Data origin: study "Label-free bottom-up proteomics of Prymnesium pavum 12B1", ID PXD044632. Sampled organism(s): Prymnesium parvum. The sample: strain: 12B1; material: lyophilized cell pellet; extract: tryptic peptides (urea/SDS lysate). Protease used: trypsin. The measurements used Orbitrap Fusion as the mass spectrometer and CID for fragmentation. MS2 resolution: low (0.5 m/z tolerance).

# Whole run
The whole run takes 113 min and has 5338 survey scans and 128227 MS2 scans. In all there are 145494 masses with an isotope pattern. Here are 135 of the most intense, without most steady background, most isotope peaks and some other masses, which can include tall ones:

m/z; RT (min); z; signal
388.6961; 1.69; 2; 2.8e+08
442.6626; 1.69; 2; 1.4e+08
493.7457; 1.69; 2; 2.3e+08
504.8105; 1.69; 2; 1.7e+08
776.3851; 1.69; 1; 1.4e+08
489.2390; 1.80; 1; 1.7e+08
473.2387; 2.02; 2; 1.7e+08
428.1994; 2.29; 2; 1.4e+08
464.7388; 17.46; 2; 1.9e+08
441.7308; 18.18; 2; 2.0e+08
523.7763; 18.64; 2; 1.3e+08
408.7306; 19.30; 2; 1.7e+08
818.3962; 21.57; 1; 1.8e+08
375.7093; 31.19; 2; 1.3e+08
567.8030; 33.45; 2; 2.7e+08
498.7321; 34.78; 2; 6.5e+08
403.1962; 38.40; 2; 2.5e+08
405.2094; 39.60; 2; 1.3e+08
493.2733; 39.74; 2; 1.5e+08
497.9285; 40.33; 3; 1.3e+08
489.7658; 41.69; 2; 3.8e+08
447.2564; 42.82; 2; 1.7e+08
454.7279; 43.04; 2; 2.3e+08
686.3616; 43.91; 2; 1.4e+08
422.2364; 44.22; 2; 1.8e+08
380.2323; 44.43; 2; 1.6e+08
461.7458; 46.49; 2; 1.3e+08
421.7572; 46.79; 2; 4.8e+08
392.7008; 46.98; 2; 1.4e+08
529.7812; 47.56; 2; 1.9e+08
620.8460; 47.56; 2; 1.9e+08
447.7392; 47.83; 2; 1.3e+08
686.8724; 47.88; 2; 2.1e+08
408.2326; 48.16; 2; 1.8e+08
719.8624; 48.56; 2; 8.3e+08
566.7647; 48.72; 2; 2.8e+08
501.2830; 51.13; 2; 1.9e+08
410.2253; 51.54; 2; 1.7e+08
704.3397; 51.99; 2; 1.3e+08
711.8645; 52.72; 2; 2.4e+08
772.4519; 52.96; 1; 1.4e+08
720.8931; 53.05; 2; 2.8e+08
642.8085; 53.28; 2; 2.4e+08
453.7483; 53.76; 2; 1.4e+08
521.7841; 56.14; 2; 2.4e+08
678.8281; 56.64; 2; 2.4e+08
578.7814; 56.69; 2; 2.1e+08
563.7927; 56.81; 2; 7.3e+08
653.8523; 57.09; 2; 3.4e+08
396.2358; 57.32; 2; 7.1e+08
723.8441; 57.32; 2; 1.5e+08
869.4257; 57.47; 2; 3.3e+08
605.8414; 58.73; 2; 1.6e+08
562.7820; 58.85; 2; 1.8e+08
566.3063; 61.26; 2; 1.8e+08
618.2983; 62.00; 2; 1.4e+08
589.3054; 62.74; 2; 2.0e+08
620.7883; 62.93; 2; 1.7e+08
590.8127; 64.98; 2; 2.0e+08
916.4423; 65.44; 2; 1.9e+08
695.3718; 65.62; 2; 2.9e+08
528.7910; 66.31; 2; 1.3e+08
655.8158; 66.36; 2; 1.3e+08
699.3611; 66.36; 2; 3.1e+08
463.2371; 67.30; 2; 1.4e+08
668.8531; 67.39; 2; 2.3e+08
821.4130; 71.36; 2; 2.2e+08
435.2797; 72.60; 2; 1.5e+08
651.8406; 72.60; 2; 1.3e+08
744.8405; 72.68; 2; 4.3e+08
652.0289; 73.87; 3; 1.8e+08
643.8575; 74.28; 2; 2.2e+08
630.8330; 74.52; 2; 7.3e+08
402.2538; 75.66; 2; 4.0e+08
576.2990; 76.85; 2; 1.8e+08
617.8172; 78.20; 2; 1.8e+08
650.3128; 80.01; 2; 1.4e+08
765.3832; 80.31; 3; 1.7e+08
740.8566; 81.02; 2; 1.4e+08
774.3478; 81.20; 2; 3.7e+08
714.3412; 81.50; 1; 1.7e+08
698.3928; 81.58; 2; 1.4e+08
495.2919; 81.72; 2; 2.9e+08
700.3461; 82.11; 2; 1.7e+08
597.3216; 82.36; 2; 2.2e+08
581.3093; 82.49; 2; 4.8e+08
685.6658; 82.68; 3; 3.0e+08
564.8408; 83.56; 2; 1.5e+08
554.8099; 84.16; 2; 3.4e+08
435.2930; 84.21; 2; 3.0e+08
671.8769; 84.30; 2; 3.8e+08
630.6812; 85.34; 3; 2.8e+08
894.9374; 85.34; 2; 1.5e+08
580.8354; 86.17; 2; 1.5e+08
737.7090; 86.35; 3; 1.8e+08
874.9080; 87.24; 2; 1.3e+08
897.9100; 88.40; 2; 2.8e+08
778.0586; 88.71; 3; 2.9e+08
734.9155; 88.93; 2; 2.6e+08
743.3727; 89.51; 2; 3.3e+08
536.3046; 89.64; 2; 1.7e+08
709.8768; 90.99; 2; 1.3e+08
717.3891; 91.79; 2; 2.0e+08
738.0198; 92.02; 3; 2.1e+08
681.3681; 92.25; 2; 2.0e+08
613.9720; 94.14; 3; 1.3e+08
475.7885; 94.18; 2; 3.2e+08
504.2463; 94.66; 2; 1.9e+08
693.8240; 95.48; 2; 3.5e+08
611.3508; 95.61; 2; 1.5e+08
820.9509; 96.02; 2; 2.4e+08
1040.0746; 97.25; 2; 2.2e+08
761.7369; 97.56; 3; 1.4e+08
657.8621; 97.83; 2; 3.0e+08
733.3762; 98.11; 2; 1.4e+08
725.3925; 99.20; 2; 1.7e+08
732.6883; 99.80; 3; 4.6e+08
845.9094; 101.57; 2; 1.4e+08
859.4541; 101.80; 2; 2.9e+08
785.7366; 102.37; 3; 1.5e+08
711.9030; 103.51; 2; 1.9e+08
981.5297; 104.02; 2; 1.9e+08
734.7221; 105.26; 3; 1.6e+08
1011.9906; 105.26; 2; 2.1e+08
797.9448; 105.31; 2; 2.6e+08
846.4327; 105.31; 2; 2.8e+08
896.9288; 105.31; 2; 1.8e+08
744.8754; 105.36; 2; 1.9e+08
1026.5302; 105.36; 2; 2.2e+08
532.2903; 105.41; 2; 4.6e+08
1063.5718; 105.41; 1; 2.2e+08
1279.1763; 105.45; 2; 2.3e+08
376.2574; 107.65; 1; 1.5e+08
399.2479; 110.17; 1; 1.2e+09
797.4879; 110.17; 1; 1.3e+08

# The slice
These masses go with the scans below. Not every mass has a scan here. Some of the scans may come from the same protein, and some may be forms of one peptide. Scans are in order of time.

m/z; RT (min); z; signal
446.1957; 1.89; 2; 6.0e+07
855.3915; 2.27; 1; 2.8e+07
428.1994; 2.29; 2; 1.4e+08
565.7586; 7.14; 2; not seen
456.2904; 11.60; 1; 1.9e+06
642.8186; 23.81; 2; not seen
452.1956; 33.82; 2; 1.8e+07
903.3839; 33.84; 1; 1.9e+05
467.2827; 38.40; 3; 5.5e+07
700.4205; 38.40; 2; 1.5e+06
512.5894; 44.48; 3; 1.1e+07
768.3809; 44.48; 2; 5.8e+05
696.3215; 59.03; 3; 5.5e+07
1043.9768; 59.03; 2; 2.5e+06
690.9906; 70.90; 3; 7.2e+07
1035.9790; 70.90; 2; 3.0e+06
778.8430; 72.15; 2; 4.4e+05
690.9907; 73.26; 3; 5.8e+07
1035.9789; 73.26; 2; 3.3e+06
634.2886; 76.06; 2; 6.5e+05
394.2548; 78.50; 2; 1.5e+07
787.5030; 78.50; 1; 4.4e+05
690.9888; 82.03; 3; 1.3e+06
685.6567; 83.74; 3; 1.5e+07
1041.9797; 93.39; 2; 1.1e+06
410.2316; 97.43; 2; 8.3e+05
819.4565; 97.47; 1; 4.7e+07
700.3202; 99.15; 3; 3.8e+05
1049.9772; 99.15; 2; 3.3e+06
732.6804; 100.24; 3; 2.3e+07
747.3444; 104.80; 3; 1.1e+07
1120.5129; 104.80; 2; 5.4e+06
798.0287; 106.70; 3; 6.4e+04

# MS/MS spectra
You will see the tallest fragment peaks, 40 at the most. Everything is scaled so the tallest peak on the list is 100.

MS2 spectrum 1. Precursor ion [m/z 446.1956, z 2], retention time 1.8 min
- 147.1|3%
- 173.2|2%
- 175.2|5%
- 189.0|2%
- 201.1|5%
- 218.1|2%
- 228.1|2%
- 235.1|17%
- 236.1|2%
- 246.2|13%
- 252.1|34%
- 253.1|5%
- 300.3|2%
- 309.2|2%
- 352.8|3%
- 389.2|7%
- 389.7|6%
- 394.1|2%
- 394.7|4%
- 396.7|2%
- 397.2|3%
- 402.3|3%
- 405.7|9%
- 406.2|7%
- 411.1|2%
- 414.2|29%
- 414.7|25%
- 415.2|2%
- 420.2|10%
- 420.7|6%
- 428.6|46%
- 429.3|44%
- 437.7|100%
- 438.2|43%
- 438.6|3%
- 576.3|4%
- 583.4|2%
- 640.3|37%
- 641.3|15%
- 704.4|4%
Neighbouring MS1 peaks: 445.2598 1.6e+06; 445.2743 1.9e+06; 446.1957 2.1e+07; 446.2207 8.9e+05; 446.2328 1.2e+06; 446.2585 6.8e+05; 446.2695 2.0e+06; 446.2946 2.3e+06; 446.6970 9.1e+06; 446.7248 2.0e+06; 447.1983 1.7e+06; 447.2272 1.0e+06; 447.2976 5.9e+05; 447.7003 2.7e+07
Interpreted peaks: p-H2O++ 437.7 | y5 640.3 | b2 252.1 | b2-NH3 235.1 | y5 iso1 641.3 | y6++ 389.2 | y1 175.2 | b3 309.2
Candidate: NHGM(+15.99)NFR
Confidence: firm, 98%
Alternative assignments: none close
Protein: Ribulose bisphosphate carboxylase large chain (rbcL, Q9GFX2)

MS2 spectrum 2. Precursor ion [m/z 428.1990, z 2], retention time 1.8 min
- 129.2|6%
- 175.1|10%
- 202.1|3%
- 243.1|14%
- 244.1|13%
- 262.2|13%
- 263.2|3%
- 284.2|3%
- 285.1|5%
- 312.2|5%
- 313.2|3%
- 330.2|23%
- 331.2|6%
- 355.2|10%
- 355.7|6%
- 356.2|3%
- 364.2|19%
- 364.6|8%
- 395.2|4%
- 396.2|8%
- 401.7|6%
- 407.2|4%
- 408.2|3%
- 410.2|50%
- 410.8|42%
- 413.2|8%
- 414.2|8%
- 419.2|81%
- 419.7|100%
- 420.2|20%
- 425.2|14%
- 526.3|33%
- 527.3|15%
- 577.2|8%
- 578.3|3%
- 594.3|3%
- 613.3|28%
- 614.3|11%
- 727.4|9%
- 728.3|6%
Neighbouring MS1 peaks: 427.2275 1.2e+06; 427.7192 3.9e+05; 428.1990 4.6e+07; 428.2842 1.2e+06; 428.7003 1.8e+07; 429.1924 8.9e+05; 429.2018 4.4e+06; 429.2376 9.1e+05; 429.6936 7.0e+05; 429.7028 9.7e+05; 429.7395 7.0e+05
Interpreted peaks: p-H2O++ 419.2 | y4 526.3 | y5 613.3 | b4 330.2 | y6++ 364.2 | y4 iso1 527.3 | b3 243.1 | y3 425.2 | y2 262.2 | y5 iso1 614.3 | y6-H2O++ 355.2 | y1 175.1 | y6 727.4 | b5-H2O 413.2 | b6-NH3 577.2 | b2 129.2 | b4-H2O 312.2 | y3-H2O 407.2 | b6-NH3 iso1 578.3 | b6 594.3
Candidate: AGNSTYSR
Confidence: firm, 99%
Alternative assignments: none close
Protein: Ribulose bisphosphate carboxylase large chain (rbcL, Q9GFX2)

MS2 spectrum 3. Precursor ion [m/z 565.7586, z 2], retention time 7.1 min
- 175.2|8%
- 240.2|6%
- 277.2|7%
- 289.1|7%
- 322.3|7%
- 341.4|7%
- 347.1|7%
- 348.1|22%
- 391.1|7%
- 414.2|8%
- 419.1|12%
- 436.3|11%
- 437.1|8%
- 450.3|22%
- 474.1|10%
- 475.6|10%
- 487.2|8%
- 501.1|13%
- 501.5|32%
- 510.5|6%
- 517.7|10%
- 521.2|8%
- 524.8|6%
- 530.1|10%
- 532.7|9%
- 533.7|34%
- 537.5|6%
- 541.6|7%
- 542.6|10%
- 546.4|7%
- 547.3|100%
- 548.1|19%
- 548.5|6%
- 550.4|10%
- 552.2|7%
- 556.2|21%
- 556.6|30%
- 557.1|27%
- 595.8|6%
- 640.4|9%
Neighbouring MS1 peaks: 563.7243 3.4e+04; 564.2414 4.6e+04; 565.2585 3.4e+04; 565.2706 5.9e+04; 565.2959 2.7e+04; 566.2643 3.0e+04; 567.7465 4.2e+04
Interpreted peaks: p-H2O++ 556.6 | y3 436.3 | b4-NH3 474.1 | y5 640.4 | y1 175.2 | y2 322.3 | b2 240.2 | y8++ 510.5
Candidate: (-17.03)-QKNHGM(+15.99)NFR
Confidence: firm, 99%
Alternative assignments: none close
Protein: Ribulose bisphosphate carboxylase large chain (rbcL, Q9GFX2)

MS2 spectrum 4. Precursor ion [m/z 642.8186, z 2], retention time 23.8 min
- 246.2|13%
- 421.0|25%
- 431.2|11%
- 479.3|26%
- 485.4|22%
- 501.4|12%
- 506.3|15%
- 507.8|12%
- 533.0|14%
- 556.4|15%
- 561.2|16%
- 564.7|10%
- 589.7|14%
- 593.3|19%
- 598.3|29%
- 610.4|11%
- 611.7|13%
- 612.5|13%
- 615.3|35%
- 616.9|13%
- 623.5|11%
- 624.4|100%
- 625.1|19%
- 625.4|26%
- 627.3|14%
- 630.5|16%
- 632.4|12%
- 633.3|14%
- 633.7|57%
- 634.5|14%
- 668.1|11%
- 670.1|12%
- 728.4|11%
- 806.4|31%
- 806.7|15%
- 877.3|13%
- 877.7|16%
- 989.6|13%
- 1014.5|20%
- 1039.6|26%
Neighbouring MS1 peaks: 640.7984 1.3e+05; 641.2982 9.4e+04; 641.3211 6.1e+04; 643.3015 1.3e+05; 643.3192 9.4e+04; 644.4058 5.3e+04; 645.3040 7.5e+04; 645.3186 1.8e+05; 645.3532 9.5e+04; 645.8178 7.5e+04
Interpreted peaks: p-H2O++ 633.7 | y8 806.4 | b5 479.3 | b11 1039.6 | y10 1014.5 | y9 877.7 | y2 246.2 | y10++ 507.8 | y11++ 564.7
Candidate: GVNHAAAMTGEVK
Confidence: firm, 99%
Alternative assignments: none close
Protein: Ribulose bisphosphate carboxylase large chain (rbcL, Q9GFX2)

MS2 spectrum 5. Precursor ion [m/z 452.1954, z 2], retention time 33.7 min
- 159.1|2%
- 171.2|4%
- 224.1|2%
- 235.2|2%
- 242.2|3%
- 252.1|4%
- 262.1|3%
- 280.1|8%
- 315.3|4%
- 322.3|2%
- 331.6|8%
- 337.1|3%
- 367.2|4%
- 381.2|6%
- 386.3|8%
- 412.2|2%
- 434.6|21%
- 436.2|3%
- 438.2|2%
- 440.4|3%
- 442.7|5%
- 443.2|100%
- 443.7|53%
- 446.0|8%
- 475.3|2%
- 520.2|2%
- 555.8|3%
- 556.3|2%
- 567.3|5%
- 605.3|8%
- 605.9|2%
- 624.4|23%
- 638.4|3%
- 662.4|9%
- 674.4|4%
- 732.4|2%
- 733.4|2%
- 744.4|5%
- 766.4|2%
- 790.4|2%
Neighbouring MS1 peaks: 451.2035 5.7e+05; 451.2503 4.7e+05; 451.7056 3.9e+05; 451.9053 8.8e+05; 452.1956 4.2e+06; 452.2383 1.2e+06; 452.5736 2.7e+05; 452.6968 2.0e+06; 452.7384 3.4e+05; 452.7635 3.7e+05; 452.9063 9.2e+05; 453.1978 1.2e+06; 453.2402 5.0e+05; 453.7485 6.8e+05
Interpreted peaks: p-H2O++ 443.2 | y5 624.4 | b2 280.1 | y6++ 381.2 | y4 567.3 | y6-NH3 744.4 | a2 252.1 | b3 337.1 | b2-H2O 262.1 | y3 436.2 | y2 322.3
Candidate: (+27.99)-NHGMNFR
Confidence: good, 90%
Alternative assignments: none close
Protein: Ribulose bisphosphate carboxylase large chain (rbcL, Q9GFX2)

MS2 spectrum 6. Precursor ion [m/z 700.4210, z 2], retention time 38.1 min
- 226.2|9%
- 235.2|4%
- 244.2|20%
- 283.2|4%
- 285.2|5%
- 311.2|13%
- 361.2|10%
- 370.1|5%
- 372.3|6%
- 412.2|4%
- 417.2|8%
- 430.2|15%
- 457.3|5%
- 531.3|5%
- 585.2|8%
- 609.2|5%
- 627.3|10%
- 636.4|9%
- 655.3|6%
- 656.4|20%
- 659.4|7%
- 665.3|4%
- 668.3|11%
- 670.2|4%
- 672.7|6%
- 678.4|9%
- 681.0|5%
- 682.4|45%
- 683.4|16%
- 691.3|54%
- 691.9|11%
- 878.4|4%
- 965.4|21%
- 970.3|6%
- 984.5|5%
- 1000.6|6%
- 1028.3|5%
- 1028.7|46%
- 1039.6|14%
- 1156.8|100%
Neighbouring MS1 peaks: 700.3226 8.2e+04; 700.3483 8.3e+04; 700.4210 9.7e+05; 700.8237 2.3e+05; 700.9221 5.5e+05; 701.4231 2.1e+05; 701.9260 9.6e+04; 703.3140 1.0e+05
Interpreted peaks: b11 1156.8 | p-H2O++ 691.3 | b10 1028.7 | b6-H2O 682.4 | y2 244.2 | b6-H2O iso1 683.4 | y2-H2O 226.2 | y3 372.3 | a10 1000.6 | b4-NH3 457.3
Candidate: YGRPLLGATVKPK
Confidence: good, 85%
Alternative assignments: none close
Protein: Ribulose bisphosphate carboxylase large chain (rbcL, Q9GFX2)

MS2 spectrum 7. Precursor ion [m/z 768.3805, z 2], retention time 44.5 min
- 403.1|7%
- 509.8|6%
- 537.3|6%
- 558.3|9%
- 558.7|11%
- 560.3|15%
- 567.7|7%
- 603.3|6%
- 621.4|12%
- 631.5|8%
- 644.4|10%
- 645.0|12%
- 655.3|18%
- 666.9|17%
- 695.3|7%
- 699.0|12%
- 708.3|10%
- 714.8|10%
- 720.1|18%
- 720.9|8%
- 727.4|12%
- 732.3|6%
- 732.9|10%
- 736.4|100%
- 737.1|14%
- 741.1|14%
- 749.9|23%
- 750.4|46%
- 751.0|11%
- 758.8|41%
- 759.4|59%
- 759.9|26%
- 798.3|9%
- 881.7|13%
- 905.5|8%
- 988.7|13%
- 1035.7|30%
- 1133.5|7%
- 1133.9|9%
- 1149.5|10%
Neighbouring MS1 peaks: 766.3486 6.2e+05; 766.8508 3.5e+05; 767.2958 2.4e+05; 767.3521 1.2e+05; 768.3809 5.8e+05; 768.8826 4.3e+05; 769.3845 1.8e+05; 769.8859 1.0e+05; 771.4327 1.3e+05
Interpreted peaks: p-H2O++ 759.4 | b7-H2O 750.4 | b6 655.3 | b13++ 666.9 | y6 560.3 | y9 881.7 | y11 1133.9 | y7 631.5 | b8 905.5 | b14++ 695.3 | b4 403.1 | y10++ 509.8
Candidate: (+27.99)-M(+15.99)AGVDHIHAGTVVGK
Confidence: good, 85%
Alternative assignments: none close
Protein: Ribulose bisphosphate carboxylase large chain (rbcL, Q9GFX2)

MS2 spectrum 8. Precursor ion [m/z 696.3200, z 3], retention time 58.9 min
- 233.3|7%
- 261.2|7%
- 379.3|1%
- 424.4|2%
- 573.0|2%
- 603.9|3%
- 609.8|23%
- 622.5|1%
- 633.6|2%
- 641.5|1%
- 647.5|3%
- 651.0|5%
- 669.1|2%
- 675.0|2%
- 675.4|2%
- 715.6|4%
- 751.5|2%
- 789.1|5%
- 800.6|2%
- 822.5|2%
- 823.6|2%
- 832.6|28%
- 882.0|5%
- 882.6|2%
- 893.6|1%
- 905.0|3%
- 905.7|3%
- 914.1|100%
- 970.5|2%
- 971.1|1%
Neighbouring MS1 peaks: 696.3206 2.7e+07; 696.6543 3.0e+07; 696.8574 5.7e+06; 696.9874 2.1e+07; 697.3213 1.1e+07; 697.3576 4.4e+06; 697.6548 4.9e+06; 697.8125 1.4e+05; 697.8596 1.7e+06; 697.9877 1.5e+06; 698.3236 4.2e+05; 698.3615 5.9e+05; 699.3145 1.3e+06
Interpreted peaks: y17++ 914.1 | y16++ 832.6 | y17+++ 609.8 | a2 233.3 | b2 261.2 | y15++ 789.1 | y13++ 651.0 | y14++ 715.6 | y17-H2O++ 905.0 | y18+++ 647.5 | y8 822.5 | y11++ 573.0 | b12++ 669.1 | y9 893.6
Candidate: FLYSM(+15.99)EGVNHAAAM(+15.99)TGEVK
Confidence: firm, 99%
Alternative assignments: none close
Protein: Ribulose bisphosphate carboxylase large chain (rbcL, Q9GFX2)

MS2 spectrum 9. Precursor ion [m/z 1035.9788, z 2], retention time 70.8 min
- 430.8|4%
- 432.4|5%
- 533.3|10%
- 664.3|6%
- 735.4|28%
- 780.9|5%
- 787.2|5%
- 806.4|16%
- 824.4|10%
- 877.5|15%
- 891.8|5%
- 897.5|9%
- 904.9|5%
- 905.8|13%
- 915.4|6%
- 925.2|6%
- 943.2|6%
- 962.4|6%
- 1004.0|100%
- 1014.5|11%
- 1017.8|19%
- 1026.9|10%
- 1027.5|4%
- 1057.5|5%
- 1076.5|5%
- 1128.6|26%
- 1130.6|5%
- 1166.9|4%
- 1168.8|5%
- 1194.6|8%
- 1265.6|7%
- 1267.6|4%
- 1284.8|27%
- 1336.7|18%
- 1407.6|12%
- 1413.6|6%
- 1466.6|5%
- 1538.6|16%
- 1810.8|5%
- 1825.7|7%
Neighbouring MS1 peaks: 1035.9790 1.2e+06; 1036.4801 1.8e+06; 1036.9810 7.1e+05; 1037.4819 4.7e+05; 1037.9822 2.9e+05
Compared with scan 8, this peptide measures about 16.00 Da lighter. Moved by the same mass, divided by the ion's charge: scan 8's y8 to 806.4, y9 to 877.5, y15++ to 780.9, y16++ to 824.4, y17++ to 905.8.
Interpreted peaks: y7 735.4 | y13 1284.8 | y11 1128.6 | b12 1336.7 | y8 806.4 | b14 1538.6 | y9 877.5 | y17++ 905.8 | b13 1407.6 | y10 1014.5 | y5 533.3 | y16++ 824.4 | p-H2O++ 1026.9 | b10 1194.6 | b17 1825.7 | b11 1265.6 | y18++ 962.4 | y14 1413.6 | y6 664.3 | a8 915.4 | y17 1810.8 | b9 1057.5 | y15++ 780.9 | b6 787.2 | y4 432.4 | y13-NH3 1267.6
Candidate: FLYSM(+15.99)EGVNHAAAMTGEVK
Confidence: firm, 99%
Alternative assignments: none close
Protein: Ribulose bisphosphate carboxylase large chain (rbcL, Q9GFX2)

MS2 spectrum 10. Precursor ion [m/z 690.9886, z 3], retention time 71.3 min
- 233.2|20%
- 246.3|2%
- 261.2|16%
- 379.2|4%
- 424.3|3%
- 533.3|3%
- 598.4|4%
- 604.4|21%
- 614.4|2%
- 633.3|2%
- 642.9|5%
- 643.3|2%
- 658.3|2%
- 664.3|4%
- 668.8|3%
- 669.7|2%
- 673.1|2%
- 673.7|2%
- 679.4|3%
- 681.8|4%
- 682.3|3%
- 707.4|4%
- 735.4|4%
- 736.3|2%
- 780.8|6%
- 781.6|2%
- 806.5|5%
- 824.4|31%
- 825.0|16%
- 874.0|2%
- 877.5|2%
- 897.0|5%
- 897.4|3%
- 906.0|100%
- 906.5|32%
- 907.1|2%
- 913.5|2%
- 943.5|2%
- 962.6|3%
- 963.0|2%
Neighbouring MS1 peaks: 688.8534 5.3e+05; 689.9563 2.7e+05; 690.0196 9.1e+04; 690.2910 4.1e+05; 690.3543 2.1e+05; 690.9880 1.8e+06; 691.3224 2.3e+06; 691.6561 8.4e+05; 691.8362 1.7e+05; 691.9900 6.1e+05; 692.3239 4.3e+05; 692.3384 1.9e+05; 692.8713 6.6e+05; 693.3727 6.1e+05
Same neutral mass as scan 9, in a different charge state. Shared peaks include scan 9's y6, y7, y8, y9, y15++, y16++, y17++ and y18++.
Interpreted peaks: y17++ 906.0 | y16++ 824.4 | y17+++ 604.4 | a2 233.2 | b2 261.2 | y15++ 780.8 | y13++ 642.9 | y8 806.5 | y17-H2O++ 897.0 | y14++ 707.4 | y7 735.4 | y6 664.3 | b3 424.3 | b12++ 668.8 | y18++ 962.6 | y5 533.3 | b11++ 633.3 | y9 877.5 | y12++ 614.4 | b8 943.5 | b5 658.3 | y2 246.3 | y7 iso1 736.3
Candidate: FLYSM(+15.99)EGVNHAAAMTGEVK
Confidence: firm, 99%
Alternative assignments: none close
Protein: Ribulose bisphosphate carboxylase large chain (rbcL, Q9GFX2)

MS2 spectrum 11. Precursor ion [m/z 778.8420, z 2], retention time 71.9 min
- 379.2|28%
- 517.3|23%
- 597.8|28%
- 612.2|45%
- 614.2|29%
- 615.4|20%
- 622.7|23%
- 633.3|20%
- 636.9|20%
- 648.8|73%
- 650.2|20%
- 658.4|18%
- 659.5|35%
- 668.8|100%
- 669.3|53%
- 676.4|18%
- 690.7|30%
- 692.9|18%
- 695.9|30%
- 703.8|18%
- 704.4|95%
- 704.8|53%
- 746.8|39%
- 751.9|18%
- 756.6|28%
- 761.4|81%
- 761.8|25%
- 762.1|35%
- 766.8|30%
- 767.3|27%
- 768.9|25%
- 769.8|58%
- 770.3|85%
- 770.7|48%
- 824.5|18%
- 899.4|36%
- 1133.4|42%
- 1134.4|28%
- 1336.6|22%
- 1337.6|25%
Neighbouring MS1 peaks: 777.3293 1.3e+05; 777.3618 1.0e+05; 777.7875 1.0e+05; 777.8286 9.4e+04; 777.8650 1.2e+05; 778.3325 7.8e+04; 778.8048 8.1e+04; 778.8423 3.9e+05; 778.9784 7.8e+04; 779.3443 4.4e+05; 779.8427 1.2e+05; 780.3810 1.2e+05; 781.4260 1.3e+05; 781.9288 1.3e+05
Relative to scan 9, the neutral mass is about 514.27 Da lighter. Shared peaks include that scan's b12. Moved by the same mass, divided by the ion's charge: scan 9's y11 to 614.2 (y6 here), y14 to 899.4 (y9 here), y17++ to 648.8 (y12++ here).
Interpreted peaks: b12++ 668.8 | b13++ 704.4 | y12++ 648.8 | p-H2O++ 769.8 | y11 1133.4 | y9 899.4 | y6 614.2 | b10++ 597.8 | y11 iso1 1134.4 | b12 1336.6 | b11++ 633.3 | b5 658.4
Candidate: FLYSM(+15.99)EGVNHAAAM
Confidence: firm, 99%
Alternative assignments: none close
Protein: Ribulose bisphosphate carboxylase large chain (rbcL, Q9GFX2)

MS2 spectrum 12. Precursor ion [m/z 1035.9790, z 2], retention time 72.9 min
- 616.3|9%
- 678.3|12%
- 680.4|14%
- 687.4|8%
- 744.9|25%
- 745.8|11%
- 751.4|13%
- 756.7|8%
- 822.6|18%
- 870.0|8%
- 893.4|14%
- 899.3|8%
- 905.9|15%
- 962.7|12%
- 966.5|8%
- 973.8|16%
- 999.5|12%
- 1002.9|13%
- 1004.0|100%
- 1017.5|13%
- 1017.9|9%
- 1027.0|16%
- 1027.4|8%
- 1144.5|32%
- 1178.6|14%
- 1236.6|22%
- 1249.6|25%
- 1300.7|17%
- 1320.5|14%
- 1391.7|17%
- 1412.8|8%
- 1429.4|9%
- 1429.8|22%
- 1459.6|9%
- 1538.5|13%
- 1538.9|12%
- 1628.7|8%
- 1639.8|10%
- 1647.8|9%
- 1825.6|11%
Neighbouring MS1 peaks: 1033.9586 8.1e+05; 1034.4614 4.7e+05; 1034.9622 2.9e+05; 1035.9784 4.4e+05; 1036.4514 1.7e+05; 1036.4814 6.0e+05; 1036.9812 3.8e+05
Relative to scan 8, the neutral mass is about 15.99 Da lighter. Recurring here: that scan's y8 and y9. Shifted by that mass, divided by the ion's charge: scan 8's y17++ to 905.9.
Interpreted peaks: y11 1144.5 | b11 1249.6 | y14 1429.8 | y8 822.6 | y13 1300.7 | b13 1391.7 | p-H2O++ 1027.0 | y17++ 905.9 | b10 1178.6 | y9 893.4 | y6 680.4 | y7 751.4 | y18++ 962.7 | b15 1639.8 | y16 1647.8 | b13-H2O++ 687.4
Candidate: FLYSMEGVNHAAAM(+15.99)TGEVK
Confidence: firm, 99%
Alternative assignments: none close
Protein: Ribulose bisphosphate carboxylase large chain (rbcL, Q9GFX2)

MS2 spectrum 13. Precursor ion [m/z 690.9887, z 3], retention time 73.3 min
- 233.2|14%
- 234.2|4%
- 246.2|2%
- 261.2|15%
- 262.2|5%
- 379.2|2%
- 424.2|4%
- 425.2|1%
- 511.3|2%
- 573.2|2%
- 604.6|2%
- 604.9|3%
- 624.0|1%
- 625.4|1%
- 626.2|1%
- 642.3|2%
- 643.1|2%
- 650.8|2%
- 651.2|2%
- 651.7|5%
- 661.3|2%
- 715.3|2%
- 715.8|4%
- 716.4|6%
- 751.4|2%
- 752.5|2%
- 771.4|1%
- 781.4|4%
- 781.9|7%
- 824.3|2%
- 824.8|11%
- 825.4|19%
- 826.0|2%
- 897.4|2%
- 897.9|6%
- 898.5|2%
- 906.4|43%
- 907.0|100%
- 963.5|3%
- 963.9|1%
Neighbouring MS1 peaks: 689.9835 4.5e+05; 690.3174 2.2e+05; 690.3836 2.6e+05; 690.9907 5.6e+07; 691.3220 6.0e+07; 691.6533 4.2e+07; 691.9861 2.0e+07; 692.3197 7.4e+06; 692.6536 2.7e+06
The same precursor as scan 10, but 2 min later. A modification may sit on another residue here, which would move the fragments between the two sites. The peaks in common include that scan's b2, b3, y16++, y17++ and y17+++.
Interpreted peaks: y17++ 906.4 | b2 261.2 | a2 233.2 | y16++ 824.8 | b3 424.2 | y14++ 715.3 | y7 751.4 | b4 511.3 | y17+++ 604.6 | b3 iso1 425.2
Candidate: FLYSMEGVNHAAAM(+15.99)TGEVK
Confidence: firm, 99%
Alternative assignments: none close
Protein: Ribulose bisphosphate carboxylase large chain (rbcL, Q9GFX2)

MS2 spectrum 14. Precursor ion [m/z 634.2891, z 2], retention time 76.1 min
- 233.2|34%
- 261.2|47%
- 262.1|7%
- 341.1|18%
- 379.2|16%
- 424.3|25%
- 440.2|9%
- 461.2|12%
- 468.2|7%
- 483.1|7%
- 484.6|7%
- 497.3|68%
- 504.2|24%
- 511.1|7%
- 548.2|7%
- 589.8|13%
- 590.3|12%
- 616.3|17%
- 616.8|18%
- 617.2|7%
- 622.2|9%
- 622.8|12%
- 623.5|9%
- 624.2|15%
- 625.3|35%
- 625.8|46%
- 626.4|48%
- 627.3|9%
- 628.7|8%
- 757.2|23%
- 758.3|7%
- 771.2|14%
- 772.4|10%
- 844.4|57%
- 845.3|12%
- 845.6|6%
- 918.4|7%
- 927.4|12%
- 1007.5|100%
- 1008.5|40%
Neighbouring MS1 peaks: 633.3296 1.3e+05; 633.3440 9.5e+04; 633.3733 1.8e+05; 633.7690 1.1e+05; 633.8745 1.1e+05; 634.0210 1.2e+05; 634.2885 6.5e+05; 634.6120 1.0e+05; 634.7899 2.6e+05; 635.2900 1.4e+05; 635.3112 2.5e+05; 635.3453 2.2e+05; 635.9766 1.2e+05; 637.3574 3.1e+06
Compared with scan 9, the neutral mass is about 803.38 Da lighter. Shifted by that mass, divided by the ion's charge: that scan's y15++ to 379.2 (y7++ here), y17 to 1007.5 (y9 here), y17++ to 504.2 (y9++ here).
Interpreted peaks: y9 1007.5 | y5 497.3 | y8 844.4 | y6 626.4 | b2 261.2 | y9 iso1 1008.5 | p-H2O++ 625.3 | a2 233.2 | b3 424.3 | y9++ 504.2 | y7 757.2 | y3 341.1 | y7++ 379.2 | b10++ 589.8 | b8 927.4 | y8 iso1 845.3 | y6 iso1 627.3 | y4 440.2 | a4 483.1 | y7 iso1 758.3
Candidate: FLYSMEGVNHA
Confidence: firm, 99%
Alternative assignments: none close
Protein: Ribulose bisphosphate carboxylase large chain (rbcL, Q9GFX2)

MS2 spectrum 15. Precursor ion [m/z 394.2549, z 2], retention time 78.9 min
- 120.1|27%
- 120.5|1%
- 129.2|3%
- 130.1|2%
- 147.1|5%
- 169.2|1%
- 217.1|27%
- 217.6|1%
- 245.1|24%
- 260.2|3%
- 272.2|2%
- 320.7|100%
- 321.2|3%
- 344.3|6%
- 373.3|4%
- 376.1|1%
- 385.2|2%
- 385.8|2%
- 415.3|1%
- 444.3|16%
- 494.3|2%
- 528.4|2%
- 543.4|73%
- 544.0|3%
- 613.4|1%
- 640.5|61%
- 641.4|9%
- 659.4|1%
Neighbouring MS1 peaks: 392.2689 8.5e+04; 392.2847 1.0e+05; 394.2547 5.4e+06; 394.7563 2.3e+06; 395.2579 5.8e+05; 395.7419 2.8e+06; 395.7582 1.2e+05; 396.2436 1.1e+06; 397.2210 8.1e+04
Interpreted peaks: y6++ 320.7 | y5 543.4 | y6 640.5 | a2 217.1 | b2 245.1 | y4 444.3 | b3 344.3 | y1 147.1 | y3 373.3 | y2 260.2 | y1-H2O 129.2 | b5 528.4
Candidate: FPVALLK
Confidence: firm, 99%
Alternative assignments: none close
Protein: Ribulose bisphosphate carboxylase large chain (rbcL, Q9GFX2)

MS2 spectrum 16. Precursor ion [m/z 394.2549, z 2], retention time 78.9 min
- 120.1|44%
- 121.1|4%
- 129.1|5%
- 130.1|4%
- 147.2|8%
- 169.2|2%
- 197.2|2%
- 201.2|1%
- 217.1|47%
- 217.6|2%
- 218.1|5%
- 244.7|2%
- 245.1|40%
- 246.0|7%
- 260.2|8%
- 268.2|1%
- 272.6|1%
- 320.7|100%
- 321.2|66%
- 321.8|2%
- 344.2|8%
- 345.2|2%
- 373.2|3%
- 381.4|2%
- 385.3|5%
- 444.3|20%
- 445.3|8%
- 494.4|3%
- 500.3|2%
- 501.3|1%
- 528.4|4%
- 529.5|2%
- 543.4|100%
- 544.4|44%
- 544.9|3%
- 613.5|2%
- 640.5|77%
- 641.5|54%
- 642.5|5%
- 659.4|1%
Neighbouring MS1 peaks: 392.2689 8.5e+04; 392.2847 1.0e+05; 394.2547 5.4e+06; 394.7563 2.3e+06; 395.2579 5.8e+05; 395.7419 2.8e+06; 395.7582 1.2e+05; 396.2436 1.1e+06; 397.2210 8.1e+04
Same precursor as scan 15 and at about the same time. Recurring here: scan 15's b5, y1, y2, y3, y4, y5, y6 and y6++.
Interpreted peaks: y5 543.4 | y6++ 320.7 | y6 640.5 | a2 217.1 | y5 iso1 544.4 | b2 245.1 | y4 444.3 | y1 147.2 | y4 iso1 445.3 | b3 344.2 | y2 260.2 | p-H2O++ 385.3 | y1-H2O 129.1 | b5 528.4 | y3 373.2 | a5 500.3 | a6 613.5 | b5 iso1 529.5
Candidate: FPVALLK
Confidence: firm, 99%
Alternative assignments: none close
Protein: Ribulose bisphosphate carboxylase large chain (rbcL, Q9GFX2)

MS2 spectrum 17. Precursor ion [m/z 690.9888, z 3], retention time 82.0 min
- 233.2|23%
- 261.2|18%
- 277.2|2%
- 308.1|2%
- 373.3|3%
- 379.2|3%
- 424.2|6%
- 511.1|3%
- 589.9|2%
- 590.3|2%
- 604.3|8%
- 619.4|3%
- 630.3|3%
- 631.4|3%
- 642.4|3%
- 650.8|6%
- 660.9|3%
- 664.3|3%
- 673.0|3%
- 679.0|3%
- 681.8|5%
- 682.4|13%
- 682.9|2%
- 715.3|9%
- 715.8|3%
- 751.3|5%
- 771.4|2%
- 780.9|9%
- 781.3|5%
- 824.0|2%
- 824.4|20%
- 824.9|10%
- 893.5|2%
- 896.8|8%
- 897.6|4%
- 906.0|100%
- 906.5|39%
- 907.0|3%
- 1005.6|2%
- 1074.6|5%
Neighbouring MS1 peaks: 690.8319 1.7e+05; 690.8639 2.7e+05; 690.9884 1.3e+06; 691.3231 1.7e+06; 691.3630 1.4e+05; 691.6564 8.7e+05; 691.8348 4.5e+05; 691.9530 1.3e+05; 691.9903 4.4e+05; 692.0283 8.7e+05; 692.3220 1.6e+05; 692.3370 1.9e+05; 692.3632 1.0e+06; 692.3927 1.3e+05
Same precursor as scan 13, but 9 min later. The peaks in common include scan 13's b2, b3, b4, y7, y14++, y16++ and y17++.
Interpreted peaks: y17++ 906.0 | a2 233.2 | y16++ 824.4 | b2 261.2 | y15++ 780.9 | y14++ 715.3 | b3 424.2 | y13++ 650.8 | y7 751.3 | b12++ 660.9 | b4 511.1 | y9 893.5 | b10++ 589.9 | b6 771.4
Candidate: FLYSMEGVNHAAAM(+15.99)TGEVK
Confidence: good, 90%
Alternative assignments: none close
Protein: Ribulose bisphosphate carboxylase large chain (rbcL, Q9GFX2)

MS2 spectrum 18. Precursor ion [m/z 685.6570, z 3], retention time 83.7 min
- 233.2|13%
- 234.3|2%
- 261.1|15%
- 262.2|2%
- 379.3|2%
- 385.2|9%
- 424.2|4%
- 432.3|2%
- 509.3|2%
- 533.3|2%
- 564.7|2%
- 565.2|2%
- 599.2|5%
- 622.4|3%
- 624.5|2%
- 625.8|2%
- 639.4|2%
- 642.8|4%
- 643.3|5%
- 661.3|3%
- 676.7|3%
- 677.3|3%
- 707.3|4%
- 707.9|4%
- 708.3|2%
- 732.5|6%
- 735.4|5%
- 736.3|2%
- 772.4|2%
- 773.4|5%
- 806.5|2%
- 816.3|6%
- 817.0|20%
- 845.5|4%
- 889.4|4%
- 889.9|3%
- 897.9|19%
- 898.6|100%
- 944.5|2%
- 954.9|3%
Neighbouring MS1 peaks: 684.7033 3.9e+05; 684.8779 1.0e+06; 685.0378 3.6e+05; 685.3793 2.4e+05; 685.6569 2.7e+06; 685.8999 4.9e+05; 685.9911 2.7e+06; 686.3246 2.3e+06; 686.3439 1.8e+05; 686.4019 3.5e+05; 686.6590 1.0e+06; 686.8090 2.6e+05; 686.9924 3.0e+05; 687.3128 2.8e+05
Against scan 9, the neutral mass is about 15.99 Da lighter. Shared peaks include that scan's y4, y5, y7 and y8. Shifted by that mass, divided by the ion's charge: that scan's y16++ to 816.3, y17++ to 897.9.
Interpreted peaks: y17++ 897.9 | b2 261.1 | a2 233.2 | y16++ 816.3 | y7 735.4 | y14++ 707.3 | y13++ 642.8 | b3 424.2 | y8 806.5 | y11++ 564.7 | y5 533.3 | y7 iso1 736.3 | y4 432.3
Candidate: FLYSMEGVNHAAAMTGEVK
Confidence: firm, 99%
Alternative assignments: none close
Protein: Ribulose bisphosphate carboxylase large chain (rbcL, Q9GFX2)

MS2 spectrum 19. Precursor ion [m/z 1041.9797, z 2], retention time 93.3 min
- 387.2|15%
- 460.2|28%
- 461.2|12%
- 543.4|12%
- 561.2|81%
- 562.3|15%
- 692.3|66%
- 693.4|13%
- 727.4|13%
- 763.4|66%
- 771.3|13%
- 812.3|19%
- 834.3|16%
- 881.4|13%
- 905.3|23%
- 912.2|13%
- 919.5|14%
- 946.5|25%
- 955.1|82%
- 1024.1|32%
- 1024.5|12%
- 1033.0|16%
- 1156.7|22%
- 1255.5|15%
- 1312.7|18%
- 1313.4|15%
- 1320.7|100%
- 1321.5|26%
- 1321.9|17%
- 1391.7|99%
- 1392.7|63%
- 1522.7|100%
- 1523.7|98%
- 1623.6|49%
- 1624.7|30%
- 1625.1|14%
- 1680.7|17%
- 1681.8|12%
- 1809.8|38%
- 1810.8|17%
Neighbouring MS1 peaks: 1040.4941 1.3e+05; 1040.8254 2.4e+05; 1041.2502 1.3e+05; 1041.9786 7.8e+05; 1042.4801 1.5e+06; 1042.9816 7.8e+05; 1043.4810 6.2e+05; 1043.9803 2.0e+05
Interpreted peaks: -
Candidate: unassigned

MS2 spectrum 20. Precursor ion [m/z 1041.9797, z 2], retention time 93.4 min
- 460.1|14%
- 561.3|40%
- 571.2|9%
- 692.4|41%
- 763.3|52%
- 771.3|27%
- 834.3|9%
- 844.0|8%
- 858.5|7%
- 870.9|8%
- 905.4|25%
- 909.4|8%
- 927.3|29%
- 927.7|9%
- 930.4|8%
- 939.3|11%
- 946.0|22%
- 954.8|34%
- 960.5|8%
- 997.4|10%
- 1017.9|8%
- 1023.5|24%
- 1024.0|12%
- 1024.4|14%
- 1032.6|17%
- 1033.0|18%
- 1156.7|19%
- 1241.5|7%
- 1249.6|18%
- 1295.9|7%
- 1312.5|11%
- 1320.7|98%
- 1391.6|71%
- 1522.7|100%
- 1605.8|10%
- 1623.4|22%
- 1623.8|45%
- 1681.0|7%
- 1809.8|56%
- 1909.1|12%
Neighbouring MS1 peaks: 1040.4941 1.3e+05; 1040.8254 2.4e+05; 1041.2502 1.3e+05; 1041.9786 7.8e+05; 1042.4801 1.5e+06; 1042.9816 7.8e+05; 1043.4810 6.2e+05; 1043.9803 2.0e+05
Interpreted peaks: -
Candidate: unidentified

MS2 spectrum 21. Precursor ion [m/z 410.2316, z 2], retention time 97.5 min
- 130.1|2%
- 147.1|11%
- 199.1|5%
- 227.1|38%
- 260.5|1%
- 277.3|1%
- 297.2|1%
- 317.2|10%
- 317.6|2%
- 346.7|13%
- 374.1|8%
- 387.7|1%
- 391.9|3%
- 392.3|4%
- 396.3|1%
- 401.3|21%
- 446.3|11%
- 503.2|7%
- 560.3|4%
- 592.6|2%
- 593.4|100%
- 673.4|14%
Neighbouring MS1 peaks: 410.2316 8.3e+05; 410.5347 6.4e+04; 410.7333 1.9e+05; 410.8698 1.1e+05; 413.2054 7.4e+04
Interpreted peaks: y5 593.4 | b2 227.1 | p-H2O++ 401.3 | b6 673.4 | y6++ 346.7 | y4 446.3 | y1 147.1 | y3 317.2 | b3 374.1 | b4 503.2 | a2 199.1 | b5 560.3
Candidate: (+27.99)-VVFEGLK
Confidence: good, 90%
Alternative assignments: none close
Protein: Ribulose bisphosphate carboxylase large chain (rbcL, Q9GFX2)

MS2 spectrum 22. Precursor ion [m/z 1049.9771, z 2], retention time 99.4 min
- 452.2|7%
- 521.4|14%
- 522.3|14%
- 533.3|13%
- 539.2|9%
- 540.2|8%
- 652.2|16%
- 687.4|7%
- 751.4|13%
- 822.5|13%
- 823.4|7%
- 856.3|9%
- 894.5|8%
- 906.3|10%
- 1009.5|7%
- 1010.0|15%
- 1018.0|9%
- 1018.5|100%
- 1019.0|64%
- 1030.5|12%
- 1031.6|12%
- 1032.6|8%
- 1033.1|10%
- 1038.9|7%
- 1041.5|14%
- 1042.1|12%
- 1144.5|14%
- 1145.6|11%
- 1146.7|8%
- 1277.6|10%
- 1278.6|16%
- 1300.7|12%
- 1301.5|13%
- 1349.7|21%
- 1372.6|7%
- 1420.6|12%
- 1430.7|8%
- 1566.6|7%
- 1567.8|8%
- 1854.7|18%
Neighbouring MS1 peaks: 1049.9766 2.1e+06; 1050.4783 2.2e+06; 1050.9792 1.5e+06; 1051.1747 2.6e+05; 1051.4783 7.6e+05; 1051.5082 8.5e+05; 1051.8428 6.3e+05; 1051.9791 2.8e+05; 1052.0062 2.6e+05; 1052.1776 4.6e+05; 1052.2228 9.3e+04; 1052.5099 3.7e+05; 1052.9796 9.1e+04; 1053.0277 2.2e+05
Compared with scan 17, the neutral mass is about 28.00 Da heavier. The peaks in common include that scan's y7 and y17++. Shifted by that mass: scan 17's b3 to 452.2, b4 to 539.2.
Interpreted peaks: b5-H2O 652.2 | b4-H2O 521.4 | y11 1144.5 | y7 751.4 | y8 822.5 | y5 533.3 | y13 1300.7 | y10 1030.5 | y11 iso1 1145.6 | b11 1277.6 | y17++ 906.3 | b7 856.3 | b4 539.2 | y8 iso1 823.4 | b3 452.2 | b14 1566.6
Candidate: (+27.99)-FLYSMEGVNHAAAM(+15.99)TGEVK
Confidence: good, 85%
Alternative assignments: none close
Protein: Ribulose bisphosphate carboxylase large chain (rbcL, Q9GFX2)

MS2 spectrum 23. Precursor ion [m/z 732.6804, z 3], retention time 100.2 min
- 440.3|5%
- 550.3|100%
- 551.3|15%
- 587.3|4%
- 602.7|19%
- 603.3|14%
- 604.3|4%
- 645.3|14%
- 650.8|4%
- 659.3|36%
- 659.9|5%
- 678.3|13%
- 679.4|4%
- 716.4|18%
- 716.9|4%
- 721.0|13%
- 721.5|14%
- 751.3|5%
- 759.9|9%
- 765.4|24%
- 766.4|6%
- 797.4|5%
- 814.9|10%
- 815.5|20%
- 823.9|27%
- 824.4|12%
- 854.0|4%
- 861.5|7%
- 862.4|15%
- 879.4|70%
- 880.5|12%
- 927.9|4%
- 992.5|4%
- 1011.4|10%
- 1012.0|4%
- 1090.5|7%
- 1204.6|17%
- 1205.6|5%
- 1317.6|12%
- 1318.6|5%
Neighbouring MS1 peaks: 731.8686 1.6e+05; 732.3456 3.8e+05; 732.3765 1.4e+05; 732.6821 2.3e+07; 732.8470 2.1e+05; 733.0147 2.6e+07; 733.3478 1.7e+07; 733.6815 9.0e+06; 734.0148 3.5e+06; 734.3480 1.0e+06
Interpreted peaks: y4 550.3 | y7 879.4 | b12++ 659.3 | b15++ 823.9 | y6 765.4 | b11++ 602.7 | b13++ 716.4 | b11 1204.6 | y7-NH3 862.4 | y4 iso1 551.3 | y5 678.3 | y7 iso1 880.5 | b12 1317.6 | b15-H2O++ 814.9 | b18++ 1011.4 | b14++ 759.9 | b10 1090.5 | y7-H2O 861.5 | y6 iso1 766.4 | b11 iso1 1205.6 | y7++ 440.3 | y13++ 797.4 | b12 iso1 1318.6 | y5 iso1 679.4 | y8 992.5 | y14++ 854.0
Candidate: GGLDFLKDDENINSQPFMR
Confidence: firm, 99%
Alternative assignments: none close
Protein: Ribulose bisphosphate carboxylase large chain (rbcL, Q9GFX2)

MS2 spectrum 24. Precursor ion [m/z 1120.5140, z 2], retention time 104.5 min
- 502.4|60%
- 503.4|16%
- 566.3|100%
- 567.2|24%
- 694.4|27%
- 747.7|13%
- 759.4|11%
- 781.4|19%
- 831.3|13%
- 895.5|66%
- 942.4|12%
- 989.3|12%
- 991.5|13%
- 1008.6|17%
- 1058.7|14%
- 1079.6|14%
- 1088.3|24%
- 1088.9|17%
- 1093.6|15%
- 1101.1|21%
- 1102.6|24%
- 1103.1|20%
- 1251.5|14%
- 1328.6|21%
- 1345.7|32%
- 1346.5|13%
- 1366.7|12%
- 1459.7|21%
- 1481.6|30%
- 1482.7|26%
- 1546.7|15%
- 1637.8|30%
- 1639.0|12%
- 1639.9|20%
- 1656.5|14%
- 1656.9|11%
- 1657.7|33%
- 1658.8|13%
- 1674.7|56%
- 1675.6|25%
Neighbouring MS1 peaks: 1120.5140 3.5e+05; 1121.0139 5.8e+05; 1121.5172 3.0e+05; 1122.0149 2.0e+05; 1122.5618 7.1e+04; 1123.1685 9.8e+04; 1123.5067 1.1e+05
Interpreted peaks: y4 566.3 | y7 895.5 | b15 1674.7 | b15-NH3 1657.7 | b12 1345.7 | y13 1637.8 | y12 1481.6 | y5 694.4 | y12 iso1 1482.7 | b15 iso1 1675.6 | y4 iso1 567.2 | b13 1459.7 | b12-NH3 1328.6 | y6 781.4 | y8 1008.6 | b14 1546.7 | y10 1251.5 | b15-NH3 iso1 1658.8 | y8-NH3 991.5 | b12 iso1 1346.5 | y11 1366.7 | b7 759.4 | b15-H2O 1656.9
Candidate: GGLDFLK(+27.99)DDENINSQPFM(+15.99)R
Confidence: fair, 75%
Alternative assignments: (+27.99)-GGLDFLKDDENINSQPFM(+15.99)R (speculative, 10%)
Protein: Ribulose bisphosphate carboxylase large chain (rbcL, Q9GFX2)

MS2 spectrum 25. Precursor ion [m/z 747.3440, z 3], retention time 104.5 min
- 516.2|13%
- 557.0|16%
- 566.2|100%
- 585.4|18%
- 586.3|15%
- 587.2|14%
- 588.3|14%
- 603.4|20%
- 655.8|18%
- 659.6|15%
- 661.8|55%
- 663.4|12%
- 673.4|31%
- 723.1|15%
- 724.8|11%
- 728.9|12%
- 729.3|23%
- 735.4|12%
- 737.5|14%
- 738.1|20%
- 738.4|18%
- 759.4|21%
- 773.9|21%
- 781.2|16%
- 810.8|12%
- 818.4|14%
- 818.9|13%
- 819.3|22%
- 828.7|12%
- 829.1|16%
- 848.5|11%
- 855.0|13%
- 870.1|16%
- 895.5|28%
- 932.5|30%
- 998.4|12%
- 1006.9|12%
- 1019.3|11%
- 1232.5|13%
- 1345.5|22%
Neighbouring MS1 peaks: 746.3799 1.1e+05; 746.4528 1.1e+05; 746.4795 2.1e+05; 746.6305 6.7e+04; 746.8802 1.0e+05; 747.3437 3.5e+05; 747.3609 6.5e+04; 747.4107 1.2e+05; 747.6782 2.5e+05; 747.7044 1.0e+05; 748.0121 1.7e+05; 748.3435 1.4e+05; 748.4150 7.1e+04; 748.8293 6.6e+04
Interpreted peaks: y4 566.2 | b12++ 673.4 | y7 895.5 | b12 1345.5 | y13++ 819.3 | b7 759.4 | b14++ 773.9 | b6 603.4 | b15-H2O++ 829.1 | y6 781.2 | b11 1232.5 | y16++ 1006.9
Candidate: GGLDFLK(+27.99)DDENINSQPFM(+15.99)R
Confidence: speculative, 30%
Alternative assignments: (+27.99)-GGLDFLKDDENINSQPFM(+15.99)R (speculative, 10%)
Protein: Ribulose bisphosphate carboxylase large chain (rbcL, Q9GFX2), if the peptide is right

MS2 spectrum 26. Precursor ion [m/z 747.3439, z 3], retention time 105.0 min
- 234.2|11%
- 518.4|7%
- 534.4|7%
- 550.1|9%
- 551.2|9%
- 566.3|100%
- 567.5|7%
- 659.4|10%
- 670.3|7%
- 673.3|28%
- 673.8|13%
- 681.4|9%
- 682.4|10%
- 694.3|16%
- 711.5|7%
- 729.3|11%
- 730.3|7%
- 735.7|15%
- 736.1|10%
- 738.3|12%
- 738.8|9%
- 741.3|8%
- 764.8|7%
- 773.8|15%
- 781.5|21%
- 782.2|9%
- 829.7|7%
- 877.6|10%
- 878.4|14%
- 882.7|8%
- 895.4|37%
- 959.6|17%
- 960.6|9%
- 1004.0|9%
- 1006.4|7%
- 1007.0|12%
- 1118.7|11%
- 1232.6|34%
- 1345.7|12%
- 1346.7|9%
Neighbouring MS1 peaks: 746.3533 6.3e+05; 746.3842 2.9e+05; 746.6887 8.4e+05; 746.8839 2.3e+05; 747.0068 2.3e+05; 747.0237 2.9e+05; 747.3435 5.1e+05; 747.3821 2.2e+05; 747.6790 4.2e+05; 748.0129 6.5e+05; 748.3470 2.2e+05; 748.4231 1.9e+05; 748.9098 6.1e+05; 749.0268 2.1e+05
Interpreted peaks: y4 566.3 | y7 895.4 | b11 1232.6 | b12++ 673.3 | y6 781.5 | y5 694.3 | b14++ 773.8 | y7-NH3 878.4 | b12 1345.7 | b16-H2O++ 877.6 | b12 iso1 1346.7 | b5 518.4 | b14-H2O++ 764.8
Candidate: (+27.99)-GGLDFLKDDENINSQPFM(+15.99)R
Confidence: tentative, 45%
Alternative assignments: none close
Protein: Ribulose bisphosphate carboxylase large chain (rbcL, Q9GFX2), if the peptide is right

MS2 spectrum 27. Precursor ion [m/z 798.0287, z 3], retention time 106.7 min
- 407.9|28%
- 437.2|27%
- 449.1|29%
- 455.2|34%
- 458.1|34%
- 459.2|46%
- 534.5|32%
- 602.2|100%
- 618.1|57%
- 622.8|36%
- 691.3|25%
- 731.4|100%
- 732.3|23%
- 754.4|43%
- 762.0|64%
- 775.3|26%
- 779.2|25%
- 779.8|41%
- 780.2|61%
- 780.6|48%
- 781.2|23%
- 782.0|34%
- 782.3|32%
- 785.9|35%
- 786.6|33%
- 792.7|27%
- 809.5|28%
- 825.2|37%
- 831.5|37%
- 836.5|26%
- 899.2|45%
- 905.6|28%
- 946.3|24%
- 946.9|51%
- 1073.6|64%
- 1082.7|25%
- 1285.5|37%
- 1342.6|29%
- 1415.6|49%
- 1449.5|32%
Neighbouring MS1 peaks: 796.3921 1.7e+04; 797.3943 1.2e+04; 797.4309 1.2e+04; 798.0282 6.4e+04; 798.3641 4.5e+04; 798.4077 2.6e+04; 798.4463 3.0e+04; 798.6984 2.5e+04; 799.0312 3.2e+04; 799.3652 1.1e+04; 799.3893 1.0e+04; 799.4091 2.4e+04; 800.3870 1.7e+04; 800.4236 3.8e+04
Interpreted peaks: y7 731.4 | y6 602.2 | b17++ 946.9 | b13 1415.6 | b4-H2O 459.2 | b6 754.4 | b7 825.2 | b15++ 831.5 | b14++ 782.0 | a4 449.1 | y7 iso1 732.3
Candidate: DITFNYASTDTADFVQ(+0.98)TPTANV
Confidence: tentative, 55%
Alternative assignments: none close
Protein: Ribulose bisphosphate carboxylase large chain (rbcL, Q9GFX2), if the peptide is right

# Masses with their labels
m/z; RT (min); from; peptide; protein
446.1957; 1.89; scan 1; NHGM(+15.99)NFR; rbcL
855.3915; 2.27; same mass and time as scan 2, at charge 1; AGNSTYSR; rbcL
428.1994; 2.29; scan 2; AGNSTYSR; rbcL
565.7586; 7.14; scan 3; (-17.03)-QKNHGM(+15.99)NFR; rbcL
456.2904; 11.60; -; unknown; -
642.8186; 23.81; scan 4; GVNHAAAMTGEVK; rbcL
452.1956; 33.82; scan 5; (+27.99)-NHGMNFR; rbcL
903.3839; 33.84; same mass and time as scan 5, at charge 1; (+27.99)-NHGMNFR; rbcL
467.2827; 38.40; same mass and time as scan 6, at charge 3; YGRPLLGATVKPK; rbcL
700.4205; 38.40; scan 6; YGRPLLGATVKPK; rbcL
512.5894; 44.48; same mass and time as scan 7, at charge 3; (+27.99)-M(+15.99)AGVDHIHAGTVVGK; rbcL
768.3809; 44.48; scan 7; (+27.99)-M(+15.99)AGVDHIHAGTVVGK; rbcL
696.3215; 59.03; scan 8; FLYSM(+15.99)EGVNHAAAM(+15.99)TGEVK; rbcL
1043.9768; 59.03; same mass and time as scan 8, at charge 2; FLYSM(+15.99)EGVNHAAAM(+15.99)TGEVK; rbcL
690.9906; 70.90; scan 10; FLYSM(+15.99)EGVNHAAAMTGEVK; rbcL
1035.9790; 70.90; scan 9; FLYSM(+15.99)EGVNHAAAMTGEVK; rbcL
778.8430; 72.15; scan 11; FLYSM(+15.99)EGVNHAAAM; rbcL
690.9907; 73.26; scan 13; FLYSMEGVNHAAAM(+15.99)TGEVK; rbcL
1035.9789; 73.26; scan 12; FLYSMEGVNHAAAM(+15.99)TGEVK; rbcL
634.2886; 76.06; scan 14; FLYSMEGVNHA; rbcL
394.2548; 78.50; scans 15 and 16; FPVALLK; rbcL
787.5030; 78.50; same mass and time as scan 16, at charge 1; FPVALLK; rbcL
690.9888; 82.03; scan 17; FLYSMEGVNHAAAM(+15.99)TGEVK; rbcL
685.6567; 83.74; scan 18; FLYSMEGVNHAAAMTGEVK; rbcL
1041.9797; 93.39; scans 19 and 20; unknown; -
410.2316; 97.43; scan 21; (+27.99)-VVFEGLK; rbcL
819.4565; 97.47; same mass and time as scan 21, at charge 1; (+27.99)-VVFEGLK; rbcL
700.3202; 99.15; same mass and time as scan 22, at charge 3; (+27.99)-FLYSMEGVNHAAAM(+15.99)TGEVK; rbcL
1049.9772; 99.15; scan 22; (+27.99)-FLYSMEGVNHAAAM(+15.99)TGEVK; rbcL
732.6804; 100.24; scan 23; GGLDFLKDDENINSQPFMR; rbcL
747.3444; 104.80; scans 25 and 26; (+27.99)-GGLDFLKDDENINSQPFM(+15.99)R (only a guess); rbcL, if the peptide is right
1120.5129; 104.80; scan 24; GGLDFLK(+27.99)DDENINSQPFM(+15.99)R (site uncertain); rbcL
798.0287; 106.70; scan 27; DITFNYASTDTADFVQ(+0.98)TPTANV (uncertain); rbcL, if the peptide is right

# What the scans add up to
- Scans 1, 2, 3, 4, 5, 6, 7, 8, 9, 10, 11, 12, 13, 14, 15, 16, 17, 18, 21, 22, 23 and 24: 12 peptides of Ribulose bisphosphate carboxylase large chain (rbcL, Q9GFX2). These scans cover residues 115-121, 140-152, 163-188, 193-211, 270-286 and 294-308 of its 459 residues. Scans 25, 26 and 27 may belong here too.